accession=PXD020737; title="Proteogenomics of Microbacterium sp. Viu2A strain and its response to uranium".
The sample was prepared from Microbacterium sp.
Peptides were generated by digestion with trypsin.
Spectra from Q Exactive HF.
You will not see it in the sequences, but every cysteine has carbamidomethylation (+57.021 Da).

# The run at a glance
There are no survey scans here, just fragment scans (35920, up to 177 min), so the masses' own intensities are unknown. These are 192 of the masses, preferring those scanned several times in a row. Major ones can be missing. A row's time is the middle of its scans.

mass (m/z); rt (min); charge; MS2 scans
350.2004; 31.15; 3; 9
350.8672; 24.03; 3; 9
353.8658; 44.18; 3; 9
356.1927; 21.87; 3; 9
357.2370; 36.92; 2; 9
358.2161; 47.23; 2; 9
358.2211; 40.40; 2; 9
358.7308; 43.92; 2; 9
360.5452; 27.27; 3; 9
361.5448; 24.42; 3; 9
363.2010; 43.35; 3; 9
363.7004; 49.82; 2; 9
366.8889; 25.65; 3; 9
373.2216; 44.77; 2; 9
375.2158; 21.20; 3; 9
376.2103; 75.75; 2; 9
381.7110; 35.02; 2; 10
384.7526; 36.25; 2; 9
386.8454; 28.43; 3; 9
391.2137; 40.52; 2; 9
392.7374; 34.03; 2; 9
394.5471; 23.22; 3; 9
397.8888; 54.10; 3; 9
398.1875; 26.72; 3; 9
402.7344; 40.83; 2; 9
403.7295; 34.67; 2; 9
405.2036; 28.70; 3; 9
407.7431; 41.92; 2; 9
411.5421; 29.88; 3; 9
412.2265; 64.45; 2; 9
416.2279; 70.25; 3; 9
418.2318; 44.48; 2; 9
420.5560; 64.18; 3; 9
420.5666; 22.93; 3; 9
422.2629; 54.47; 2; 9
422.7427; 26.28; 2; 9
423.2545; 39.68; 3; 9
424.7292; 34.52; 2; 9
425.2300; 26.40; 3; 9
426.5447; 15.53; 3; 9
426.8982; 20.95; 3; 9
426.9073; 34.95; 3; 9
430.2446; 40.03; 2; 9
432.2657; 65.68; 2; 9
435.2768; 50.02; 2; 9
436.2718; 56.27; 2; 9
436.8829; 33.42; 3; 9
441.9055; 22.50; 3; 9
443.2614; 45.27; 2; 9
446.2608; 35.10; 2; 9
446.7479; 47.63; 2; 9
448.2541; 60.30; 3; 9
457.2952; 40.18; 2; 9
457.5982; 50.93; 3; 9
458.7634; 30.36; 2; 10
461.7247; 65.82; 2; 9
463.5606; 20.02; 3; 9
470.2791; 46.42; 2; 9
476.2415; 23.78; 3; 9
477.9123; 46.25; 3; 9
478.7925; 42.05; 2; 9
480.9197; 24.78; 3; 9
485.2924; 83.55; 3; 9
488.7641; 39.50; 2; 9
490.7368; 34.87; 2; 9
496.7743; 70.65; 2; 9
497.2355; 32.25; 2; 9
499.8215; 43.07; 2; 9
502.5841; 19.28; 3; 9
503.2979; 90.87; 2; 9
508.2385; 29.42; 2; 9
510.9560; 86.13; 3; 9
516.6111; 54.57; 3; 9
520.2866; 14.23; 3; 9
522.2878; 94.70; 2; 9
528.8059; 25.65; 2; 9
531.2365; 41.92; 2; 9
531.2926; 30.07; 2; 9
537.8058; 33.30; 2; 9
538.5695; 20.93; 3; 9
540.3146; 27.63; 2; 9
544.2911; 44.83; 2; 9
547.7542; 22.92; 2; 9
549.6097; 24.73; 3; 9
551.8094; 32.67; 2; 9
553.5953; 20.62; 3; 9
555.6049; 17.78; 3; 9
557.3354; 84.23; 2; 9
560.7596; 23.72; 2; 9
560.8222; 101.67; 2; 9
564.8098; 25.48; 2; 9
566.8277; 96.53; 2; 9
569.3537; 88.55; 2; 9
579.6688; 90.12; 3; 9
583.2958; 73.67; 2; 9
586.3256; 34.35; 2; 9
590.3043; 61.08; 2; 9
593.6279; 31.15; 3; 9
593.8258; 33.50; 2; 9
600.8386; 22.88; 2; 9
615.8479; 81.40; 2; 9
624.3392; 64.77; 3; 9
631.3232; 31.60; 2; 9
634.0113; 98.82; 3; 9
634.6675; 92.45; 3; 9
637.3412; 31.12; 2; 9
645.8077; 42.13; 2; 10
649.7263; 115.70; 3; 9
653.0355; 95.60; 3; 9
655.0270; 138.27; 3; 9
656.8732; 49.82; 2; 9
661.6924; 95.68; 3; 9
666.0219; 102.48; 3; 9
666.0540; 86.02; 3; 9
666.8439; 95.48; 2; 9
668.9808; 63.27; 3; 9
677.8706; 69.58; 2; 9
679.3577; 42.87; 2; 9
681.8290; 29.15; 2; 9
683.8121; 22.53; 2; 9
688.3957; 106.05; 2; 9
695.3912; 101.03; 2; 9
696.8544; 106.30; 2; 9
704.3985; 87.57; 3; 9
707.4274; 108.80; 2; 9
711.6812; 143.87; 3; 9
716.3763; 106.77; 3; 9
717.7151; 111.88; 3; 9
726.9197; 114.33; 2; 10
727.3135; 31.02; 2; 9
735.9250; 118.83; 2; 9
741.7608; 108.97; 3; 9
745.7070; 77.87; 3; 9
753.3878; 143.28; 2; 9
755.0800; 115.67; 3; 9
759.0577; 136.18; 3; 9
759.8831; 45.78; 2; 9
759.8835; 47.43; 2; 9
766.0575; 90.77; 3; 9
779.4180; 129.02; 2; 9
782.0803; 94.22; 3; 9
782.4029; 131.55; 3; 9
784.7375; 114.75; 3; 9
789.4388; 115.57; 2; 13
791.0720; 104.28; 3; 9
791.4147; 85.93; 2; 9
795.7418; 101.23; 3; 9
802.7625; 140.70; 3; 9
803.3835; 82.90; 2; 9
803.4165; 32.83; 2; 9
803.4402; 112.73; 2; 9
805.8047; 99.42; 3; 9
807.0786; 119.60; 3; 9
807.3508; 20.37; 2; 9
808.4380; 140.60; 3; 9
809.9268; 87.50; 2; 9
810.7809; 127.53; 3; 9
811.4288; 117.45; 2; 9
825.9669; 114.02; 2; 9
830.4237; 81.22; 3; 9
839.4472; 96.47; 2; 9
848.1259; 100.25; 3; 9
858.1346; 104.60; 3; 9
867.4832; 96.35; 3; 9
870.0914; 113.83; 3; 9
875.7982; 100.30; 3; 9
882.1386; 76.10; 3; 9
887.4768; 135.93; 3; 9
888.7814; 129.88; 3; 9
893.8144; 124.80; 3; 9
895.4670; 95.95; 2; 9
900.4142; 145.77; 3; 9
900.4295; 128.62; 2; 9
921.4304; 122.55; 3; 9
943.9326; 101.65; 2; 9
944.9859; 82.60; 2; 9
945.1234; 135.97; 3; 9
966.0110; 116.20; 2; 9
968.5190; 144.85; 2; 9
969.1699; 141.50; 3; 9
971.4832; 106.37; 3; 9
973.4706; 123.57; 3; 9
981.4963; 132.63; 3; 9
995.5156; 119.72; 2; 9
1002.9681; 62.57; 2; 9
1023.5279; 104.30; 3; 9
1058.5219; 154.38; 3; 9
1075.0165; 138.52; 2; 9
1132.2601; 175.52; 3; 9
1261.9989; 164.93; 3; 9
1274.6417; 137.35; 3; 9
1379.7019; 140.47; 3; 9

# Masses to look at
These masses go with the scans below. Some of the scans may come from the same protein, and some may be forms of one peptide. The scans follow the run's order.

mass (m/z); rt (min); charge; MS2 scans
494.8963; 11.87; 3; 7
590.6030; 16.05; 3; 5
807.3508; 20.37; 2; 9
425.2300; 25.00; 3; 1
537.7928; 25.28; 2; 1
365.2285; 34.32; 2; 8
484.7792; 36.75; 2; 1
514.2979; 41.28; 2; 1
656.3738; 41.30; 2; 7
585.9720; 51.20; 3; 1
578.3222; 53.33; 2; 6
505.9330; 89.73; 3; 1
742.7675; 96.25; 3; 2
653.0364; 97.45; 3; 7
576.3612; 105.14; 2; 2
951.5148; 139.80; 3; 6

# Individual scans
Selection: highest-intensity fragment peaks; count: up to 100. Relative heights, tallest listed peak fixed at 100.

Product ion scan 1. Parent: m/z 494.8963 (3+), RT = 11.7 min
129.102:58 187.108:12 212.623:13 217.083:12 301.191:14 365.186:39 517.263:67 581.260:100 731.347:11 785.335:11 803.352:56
Best candidate: SKGEAGTGDVSEAM[+15.9949]K
Reliability: uncertain, 60%
Alternatives: anything else, uncertain, 40%
Peak annotations: 365.186 (y3); 581.260 (y5); 803.352 (b9); 129.102 (y1-18); 517.263 (y5-64); 785.335 (b9-18); 187.108 (VS internal); 217.083 (SE internal)

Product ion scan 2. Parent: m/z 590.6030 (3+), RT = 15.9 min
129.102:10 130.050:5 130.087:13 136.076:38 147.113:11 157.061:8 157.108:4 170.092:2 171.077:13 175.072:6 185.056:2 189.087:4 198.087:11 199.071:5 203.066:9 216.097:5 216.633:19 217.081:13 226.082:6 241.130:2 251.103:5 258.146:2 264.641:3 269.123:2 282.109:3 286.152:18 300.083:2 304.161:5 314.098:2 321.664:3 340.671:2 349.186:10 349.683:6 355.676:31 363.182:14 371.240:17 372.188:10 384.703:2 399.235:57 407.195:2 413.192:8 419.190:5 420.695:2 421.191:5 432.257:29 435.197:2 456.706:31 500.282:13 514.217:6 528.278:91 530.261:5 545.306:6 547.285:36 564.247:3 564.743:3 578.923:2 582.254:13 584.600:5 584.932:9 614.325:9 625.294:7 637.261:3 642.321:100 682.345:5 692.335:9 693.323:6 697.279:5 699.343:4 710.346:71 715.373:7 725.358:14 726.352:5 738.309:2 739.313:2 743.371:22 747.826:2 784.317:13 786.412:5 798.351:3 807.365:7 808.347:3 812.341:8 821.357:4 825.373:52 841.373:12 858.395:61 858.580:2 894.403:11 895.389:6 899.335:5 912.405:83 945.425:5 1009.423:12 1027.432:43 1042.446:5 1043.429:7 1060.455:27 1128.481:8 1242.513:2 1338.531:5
Best candidate: REIENTDSDYDREK
Reliability: secure, 99%
Peak annotations: 147.113 (y1); 432.257 (y3); 216.633 (y3^2+); 547.285 (y4); 710.346 (y5); 355.676 (y5^2+); 825.373 (y6); 413.192 (y6^2+); 912.405 (y7); 456.706 (y7^2+); 1027.432 (y8); 514.217 (y8^2+); 1128.481 (y9); 564.743 (y9^2+); 1242.513 (y10); 286.152 (b2); 399.235 (b3); 528.278 (b4); 264.641 (b4^2+); 642.321 (b5); 321.664 (b5^2+); 743.371 (b6); 372.188 (b6^2+); 858.395 (b7); 945.425 (b8); 1060.455 (b9); 747.826 (b12^2+); 812.341 (b13^2+); 129.102 (y1-18); 130.087 (y1-17); 258.146 (y2-18); 530.261 (y4-17); 692.335 (y5-18); 693.323 (y5-17); 808.347 (y6-17); 894.403 (y7-18); 1009.423 (y8-18); 798.351 (y13-18^2+); 269.123 (b2-17); 625.294 (b5-17); 725.358 (b6-18); 363.182 (b6-18^2+); 841.373 (b7-17); 420.695 (b7-18^2+); 421.191 (b7-17^2+); 1042.446 (b9-18); 1043.429 (b9-17); 739.313 (b12-17^2+); 371.240 (a3); 500.282 (a4); 614.325 (a5); 715.373 (a6); 584.600 (p-18^3+); 584.932 (p-17^3+); 175.072 (DS-28 internal); 185.056 (DS-18 internal); 189.087 (TD-28 internal); 198.087 (NT-18 internal); 199.071 (TD-18 internal); 203.066 (DS internal); 216.097 (NT internal); 217.081 (TD internal); 435.197 (YDR internal); 136.076 (immonium Y)

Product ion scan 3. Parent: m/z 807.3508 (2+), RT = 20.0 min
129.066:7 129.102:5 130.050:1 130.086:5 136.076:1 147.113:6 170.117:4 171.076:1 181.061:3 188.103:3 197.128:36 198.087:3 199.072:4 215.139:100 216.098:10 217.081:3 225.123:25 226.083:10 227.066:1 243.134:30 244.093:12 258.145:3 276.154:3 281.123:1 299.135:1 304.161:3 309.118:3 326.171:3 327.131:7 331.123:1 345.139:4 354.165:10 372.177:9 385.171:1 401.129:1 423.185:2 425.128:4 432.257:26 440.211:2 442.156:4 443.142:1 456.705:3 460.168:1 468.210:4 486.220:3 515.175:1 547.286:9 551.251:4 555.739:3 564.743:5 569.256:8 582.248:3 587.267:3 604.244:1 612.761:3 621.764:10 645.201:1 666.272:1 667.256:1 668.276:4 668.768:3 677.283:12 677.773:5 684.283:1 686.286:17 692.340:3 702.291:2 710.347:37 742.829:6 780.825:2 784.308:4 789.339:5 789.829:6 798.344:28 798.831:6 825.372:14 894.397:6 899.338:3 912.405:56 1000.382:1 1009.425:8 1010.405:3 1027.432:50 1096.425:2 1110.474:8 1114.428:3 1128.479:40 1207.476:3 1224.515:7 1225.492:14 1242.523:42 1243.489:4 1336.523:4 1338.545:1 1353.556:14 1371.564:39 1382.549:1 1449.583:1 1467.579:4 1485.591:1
Against scan 2, this peptide measures about 156.10 Da lighter. Shared peaks include that scan's y5, y6, y7, y7^2+, y8, y9, y9^2+ and y10. Shifted by that mass: scan 2's b3 to 243.134 (b2 here), b4 to 372.177 (b3 here), b5 to 486.220 (b4 here), b6 to 587.267 (b5 here), b7 to 702.291 (b6 here).
Best candidate: EIENTDSDYDREK
Reliability: secure, 99%
Peak annotations: 147.113 (y1); 276.154 (y2); 432.257 (y3); 547.286 (y4); 710.347 (y5); 825.372 (y6); 912.405 (y7); 456.705 (y7^2+); 1027.432 (y8); 1128.479 (y9); 564.743 (y9^2+); 1242.523 (y10); 621.764 (y10^2+); 1371.564 (y11); 686.286 (y11^2+); 742.829 (y12^2+); 243.134 (b2); 372.177 (b3); 486.220 (b4); 587.267 (b5); 702.291 (b6); 1338.545 (b11); 1467.579 (b12); 129.102 (y1-18); 130.086 (y1-17); 258.145 (y2-18); 692.340 (y5-18); 894.397 (y7-18); 1009.425 (y8-18); 1010.405 (y8-17); 1110.474 (y9-18); 555.739 (y9-18^2+); 1224.515 (y10-18); 1225.492 (y10-17); 612.761 (y10-18^2+); 1353.556 (y11-18); 677.283 (y11-18^2+); 677.773 (y11-17^2+); 225.123 (b2-18); 354.165 (b3-18); 468.210 (b4-18); 569.256 (b5-18); 684.283 (b6-18); 1449.583 (b12-18); 215.139 (a2); 798.344 (p-18^2+); 798.831 (p-17^2+); 188.103 (NT-28 internal); 198.087 (NT-18 internal); 199.072 (TD-18 internal); 216.098 (NT internal); 217.081 (TD internal); 226.083 (EN-18 internal); 244.093 (EN internal); 327.131 (ENT-18 internal); 331.123 (NTD internal); 345.139 (ENT internal); 460.168 (ENTD internal); 136.076 (immonium Y)

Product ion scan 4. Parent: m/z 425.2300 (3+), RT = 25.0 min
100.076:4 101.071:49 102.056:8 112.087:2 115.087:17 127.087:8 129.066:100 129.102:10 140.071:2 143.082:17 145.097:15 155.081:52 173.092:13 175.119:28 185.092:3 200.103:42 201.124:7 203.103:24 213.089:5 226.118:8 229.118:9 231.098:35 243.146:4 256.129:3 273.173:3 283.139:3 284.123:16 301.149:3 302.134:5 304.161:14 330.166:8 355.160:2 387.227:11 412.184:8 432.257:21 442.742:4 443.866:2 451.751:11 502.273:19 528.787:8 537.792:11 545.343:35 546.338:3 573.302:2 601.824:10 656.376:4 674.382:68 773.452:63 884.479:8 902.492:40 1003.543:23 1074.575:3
Best candidate: AGAATEVELKER
Reliability: secure, 99%
Peak annotations: 175.119 (y1); 304.161 (y2); 432.257 (y3); 545.343 (y4); 273.173 (y4^2+); 674.382 (y5); 773.452 (y6); 387.227 (y6^2+); 902.492 (y7); 451.751 (y7^2+); 1003.543 (y8); 502.273 (y8^2+); 1074.575 (y9); 537.792 (y9^2+); 573.302 (y10^2+); 601.824 (y11^2+); 129.066 (b2); 200.103 (b3); 656.376 (y5-18); 884.479 (y7-18); 442.742 (y7-18^2+); 528.787 (y9-18^2+); 101.071 (a2); 115.087 (AA-28 internal); 143.082 (AA internal); 145.097 (AT-28 internal); 155.081 (AT-18 internal); 173.092 (AT internal); 201.124 (EV-28 internal); 203.103 (TE-28 internal); 213.089 (TE-18 internal); 229.118 (EV internal); 231.098 (TE internal); 284.123 (ATE-18 internal); 301.149 (GAAT internal); 302.134 (ATE internal); 330.166 (TEV internal); 102.056 (immonium E); 112.087 (immonium R-17)

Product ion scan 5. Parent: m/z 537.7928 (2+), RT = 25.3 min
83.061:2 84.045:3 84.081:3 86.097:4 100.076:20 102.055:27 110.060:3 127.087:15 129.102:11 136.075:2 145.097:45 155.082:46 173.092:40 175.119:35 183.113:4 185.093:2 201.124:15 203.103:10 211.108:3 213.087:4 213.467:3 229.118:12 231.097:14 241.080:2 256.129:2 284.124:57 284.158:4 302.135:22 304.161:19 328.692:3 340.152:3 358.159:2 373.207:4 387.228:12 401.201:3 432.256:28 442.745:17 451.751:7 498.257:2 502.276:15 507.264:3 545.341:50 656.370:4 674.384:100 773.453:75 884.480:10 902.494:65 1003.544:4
Against scan 4, this peptide measures about 199.10 Da lighter. The peaks in common include that scan's y4, y5, y6, y6^2+, y7, y7^2+, y8 and y8^2+.
Best candidate: ATEVELKER
Reliability: secure, 99%
Peak annotations: 175.119 (y1); 304.161 (y2); 432.256 (y3); 545.341 (y4); 674.384 (y5); 773.453 (y6); 387.228 (y6^2+); 902.494 (y7); 451.751 (y7^2+); 1003.544 (y8); 502.276 (y8^2+); 173.092 (b2); 302.135 (b3); 401.201 (b4); 656.370 (y5-18); 328.692 (y5-18^2+); 884.480 (y7-18); 442.745 (y7-18^2+); 155.082 (b2-18); 284.124 (b3-18); 145.097 (a2); 373.207 (a4); 201.124 (EV-28 internal); 203.103 (TE-28 internal); 211.108 (EV-18 internal); 213.087 (TE-18 internal); 229.118 (EV internal); 231.097 (TE internal); 340.152 (EVE-18 internal); 358.159 (EVE internal); 84.045 (immonium E-18); 84.081 (immonium K-17); 86.097 (immonium L/I); 102.055 (immonium E)

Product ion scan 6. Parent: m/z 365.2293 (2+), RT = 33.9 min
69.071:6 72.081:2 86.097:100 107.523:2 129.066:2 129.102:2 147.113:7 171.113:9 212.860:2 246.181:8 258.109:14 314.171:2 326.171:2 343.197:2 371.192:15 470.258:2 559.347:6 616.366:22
Best candidate: IGAELVK
Reliability: secure, 99%
Peak annotations: 147.113 (y1); 246.181 (y2); 559.347 (y5); 616.366 (y6); 171.113 (b2); 371.192 (b4); 129.102 (y1-18); 343.197 (a4); 129.066 (GA internal); 258.109 (GAE internal); 314.171 (AEL internal); 72.081 (immonium V); 86.097 (immonium L/I)

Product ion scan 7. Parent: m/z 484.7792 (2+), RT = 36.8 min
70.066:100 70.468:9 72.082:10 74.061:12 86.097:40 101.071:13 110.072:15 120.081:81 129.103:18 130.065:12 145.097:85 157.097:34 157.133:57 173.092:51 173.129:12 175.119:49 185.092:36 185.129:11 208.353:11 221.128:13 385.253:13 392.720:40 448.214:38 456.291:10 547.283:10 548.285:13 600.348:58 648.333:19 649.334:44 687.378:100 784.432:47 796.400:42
Best candidate: ALPSGSAPLR
Reliability: secure, 99%
Peak annotations: 175.119 (y1); 385.253 (y3); 456.291 (y4); 600.348 (y6); 687.378 (y7); 784.432 (y8); 392.720 (y8^2+); 185.129 (b2); 157.133 (a2); 157.097 (PS-28 internal); 185.092 (PS internal); 70.066 (immonium P); 86.097 (immonium L/I)

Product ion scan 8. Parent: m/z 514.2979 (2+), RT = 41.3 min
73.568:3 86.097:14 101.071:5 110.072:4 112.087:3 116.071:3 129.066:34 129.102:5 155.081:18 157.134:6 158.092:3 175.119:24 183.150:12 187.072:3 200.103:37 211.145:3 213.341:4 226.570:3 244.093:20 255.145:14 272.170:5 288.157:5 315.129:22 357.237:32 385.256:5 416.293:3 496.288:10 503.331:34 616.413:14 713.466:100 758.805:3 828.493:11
Best candidate: AGADPISLKR
Reliability: secure, 99%
Peak annotations: 175.119 (y1); 416.293 (y3); 503.331 (y4); 616.413 (y5); 713.466 (y6); 357.237 (y6^2+); 828.493 (y7); 129.066 (b2); 200.103 (b3); 315.129 (b4); 158.092 (y1-17); 101.071 (a2); 183.150 (PI-28 internal); 187.072 (AD internal); 211.145 (PI internal); 244.093 (GAD internal); 86.097 (immonium L/I); 112.087 (immonium R-17)

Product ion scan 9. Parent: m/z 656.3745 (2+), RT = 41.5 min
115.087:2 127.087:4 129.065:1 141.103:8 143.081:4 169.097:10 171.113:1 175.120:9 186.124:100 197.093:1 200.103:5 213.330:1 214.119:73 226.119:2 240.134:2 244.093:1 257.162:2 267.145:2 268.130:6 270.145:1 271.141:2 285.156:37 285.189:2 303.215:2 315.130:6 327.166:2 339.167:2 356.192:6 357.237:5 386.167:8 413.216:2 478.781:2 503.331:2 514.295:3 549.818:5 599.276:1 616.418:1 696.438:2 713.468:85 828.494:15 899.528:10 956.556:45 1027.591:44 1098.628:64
Compared with scan 8, the neutral mass is about 284.15 Da heavier. The peaks in common include scan 8's y1, y4, y5, y6, y6^2+ and y7. Moved by the same mass: scan 8's b2 to 413.216 (b5 here), b4 to 599.276 (b7 here).
Best candidate: NVAAGADPISLKR
Reliability: secure, 99%
Peak annotations: 175.120 (y1); 303.215 (y2); 503.331 (y4); 616.418 (y5); 713.468 (y6); 357.237 (y6^2+); 828.494 (y7); 899.528 (y8); 956.556 (y9); 478.781 (y9^2+); 1027.591 (y10); 514.295 (y10^2+); 1098.628 (y11); 549.818 (y11^2+); 214.119 (b2); 285.156 (b3); 356.192 (b4); 413.216 (b5); 599.276 (b7); 696.438 (y6-17); 197.093 (b2-17); 267.145 (b3-18); 268.130 (b3-17); 339.167 (b4-17); 186.124 (a2); 257.162 (a3); 115.087 (AA-28 internal); 129.065 (AG internal); 143.081 (AA internal); 171.113 (VA internal); 200.103 (AAG internal); 244.093 (GAD internal); 271.141 (AAGA internal); 315.130 (AGAD internal)

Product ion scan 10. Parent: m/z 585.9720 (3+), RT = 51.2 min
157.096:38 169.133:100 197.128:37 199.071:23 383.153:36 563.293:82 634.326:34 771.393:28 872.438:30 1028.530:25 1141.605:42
Best candidate: ESTTPVLGVTHAPYQR
Reliability: probable, 90%
Peak annotations: 563.293 (y4); 634.326 (y5); 771.393 (y6); 872.438 (y7); 1028.530 (y9); 1141.605 (y10); 199.071 (b2-18); 157.096 (GV internal); 169.133 (PV-28 internal); 197.128 (PV internal)

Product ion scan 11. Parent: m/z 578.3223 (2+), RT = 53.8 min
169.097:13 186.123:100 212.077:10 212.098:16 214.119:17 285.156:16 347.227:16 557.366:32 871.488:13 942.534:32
Against scan 9, the neutral mass is about 156.10 Da lighter. Shared peaks include that scan's b2 and b3. Shifted by that mass: scan 9's y4 to 347.227 (y3 here), y6 to 557.366 (y5 here), y10 to 871.488 (y9 here), y11 to 942.534 (y10 here).
Best candidate: NVAAGADPISLK
Reliability: probable, 90%
Peak annotations: 347.227 (y3); 557.366 (y5); 871.488 (y9); 942.534 (y10); 214.119 (b2); 285.156 (b3); 186.123 (a2)

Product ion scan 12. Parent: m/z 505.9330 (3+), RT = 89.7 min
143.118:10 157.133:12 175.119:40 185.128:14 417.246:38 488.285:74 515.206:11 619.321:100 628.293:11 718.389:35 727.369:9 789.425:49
Best candidate: IAEDAGAVAVMALER
Reliability: secure, 99%
Peak annotations: 175.119 (y1); 417.246 (y3); 488.285 (y4); 619.321 (y5); 718.389 (y6); 789.425 (y7); 185.128 (b2); 628.293 (b7); 727.369 (b8); 157.133 (a2)

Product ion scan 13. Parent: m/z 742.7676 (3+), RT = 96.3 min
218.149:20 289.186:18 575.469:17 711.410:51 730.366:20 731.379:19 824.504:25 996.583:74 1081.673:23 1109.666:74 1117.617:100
Best candidate: IRGEIAALTALPKDELFVAAK
Reliability: probable, 90%
Peak annotations: 218.149 (y2); 289.186 (y3); 1117.617 (y10); 711.410 (b7); 824.504 (b8); 996.583 (b10); 1109.666 (b11); 1081.673 (a11)

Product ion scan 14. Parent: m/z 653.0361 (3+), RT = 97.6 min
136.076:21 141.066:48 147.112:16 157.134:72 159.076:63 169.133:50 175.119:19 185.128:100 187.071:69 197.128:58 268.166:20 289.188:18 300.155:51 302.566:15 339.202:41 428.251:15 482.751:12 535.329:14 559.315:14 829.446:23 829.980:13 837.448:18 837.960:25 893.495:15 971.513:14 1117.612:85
Best candidate: GEIAALTALPKDELFVAAK
Reliability: probable, 90%
Peak annotations: 147.112 (y1); 289.188 (y3); 535.329 (y5); 268.166 (y5^2+); 1117.612 (y10); 559.315 (y10^2+); 187.071 (b2); 300.155 (b3); 159.076 (a2)

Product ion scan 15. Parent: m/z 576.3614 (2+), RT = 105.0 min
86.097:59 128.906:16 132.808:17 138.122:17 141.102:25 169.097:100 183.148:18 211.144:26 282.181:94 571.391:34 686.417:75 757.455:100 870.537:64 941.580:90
Best candidate: LPALADLAVLR
Reliability: secure, 99%
Peak annotations: 571.391 (y5); 686.417 (y6); 757.455 (y7); 870.537 (y8); 941.580 (y9); 211.144 (b2); 282.181 (b3); 183.148 (a2); 141.102 (PA-28 internal); 169.097 (PA internal); 86.097 (immonium L/I)

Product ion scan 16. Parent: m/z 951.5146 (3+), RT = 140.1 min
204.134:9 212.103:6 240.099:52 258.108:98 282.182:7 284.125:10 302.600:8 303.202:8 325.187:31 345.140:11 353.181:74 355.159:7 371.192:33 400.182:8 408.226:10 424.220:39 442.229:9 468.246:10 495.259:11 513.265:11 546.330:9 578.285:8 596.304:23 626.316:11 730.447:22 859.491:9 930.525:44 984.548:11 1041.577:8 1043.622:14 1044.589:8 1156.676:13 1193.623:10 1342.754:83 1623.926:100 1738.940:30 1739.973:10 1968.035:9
Best candidate: EQIAATASISAADPAIGELIAEAIDKVGK
Reliability: secure, 99%
Peak annotations: 204.134 (y2); 303.202 (y3); 546.330 (y5); 730.447 (y7); 859.491 (y8); 930.525 (y9); 1043.622 (y10); 1156.676 (y11); 1342.754 (y13); 1623.926 (y16); 1738.940 (y17); 1968.035 (y20); 984.548 (y20^2+); 258.108 (b2); 371.192 (b3); 442.229 (b4); 513.265 (b5); 240.099 (b2-18); 353.181 (b3-18); 424.220 (b4-18); 495.259 (b5-18); 596.304 (b6-18); 282.182 (PAI internal); 284.125 (ADP internal); 345.140 (SAAD internal); 355.159 (AADP internal); 468.246 (PAIGE internal)

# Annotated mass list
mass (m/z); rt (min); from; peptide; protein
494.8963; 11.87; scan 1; SKGEAGTGDVSEAM[+15.9949]K (uncertain); pdxS, if the peptide is right
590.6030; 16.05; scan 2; REIENTDSDYDREK; groL
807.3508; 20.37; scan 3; EIENTDSDYDREK; groL
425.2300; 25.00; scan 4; AGAATEVELKER; groL
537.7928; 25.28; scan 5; ATEVELKER; groL
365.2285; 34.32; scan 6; IGAELVK; groL
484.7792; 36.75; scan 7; ALPSGSAPLR; Metallophosphoesterase (A0AAD3X3U0)
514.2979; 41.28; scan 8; AGADPISLKR; groL
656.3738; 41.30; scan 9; NVAAGADPISLKR; groL
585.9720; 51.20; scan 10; ESTTPVLGVTHAPYQR; Metallophosphoesterase (A0AAD3X3U0)
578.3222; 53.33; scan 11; NVAAGADPISLK; groL
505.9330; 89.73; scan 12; IAEDAGAVAVMALER; pdxS
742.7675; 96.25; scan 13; IRGEIAALTALPKDELFVAAK; pdxS
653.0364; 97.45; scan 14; GEIAALTALPKDELFVAAK; pdxS
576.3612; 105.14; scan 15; LPALADLAVLR; Alpha/beta hydrolase (A0AAJ5V9P6)
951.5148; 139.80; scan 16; EQIAATASISAADPAIGELIAEAIDKVGK; groL

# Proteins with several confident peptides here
- Scans 2, 3, 4, 5, 6, 8, 9, 11 and 16: 9 peptides of Chaperonin GroEL (groL, A0ACD4B3T3, Microbacterium maritypicum). These scans cover residues 68-74, 105-117, 141-169, 349-362 and 379-390 of its 539 residues.
- Scans 7 and 10: 2 peptides of Metallophosphoesterase (F6W70_03570, A0AAD3X3U0, Microbacterium maritypicum). These scans cover residues 47-56 and 210-225 of its 313 residues.
- Scans 12, 13 and 14: 3 peptides of Pyridoxal 5'-phosphate synthase subunit PdxS (pdxS, A0AAD3X558, Microbacterium maritypicum). These scans cover residues 36-50 and 170-190 of its 297 residues. Scan 1 may belong here too.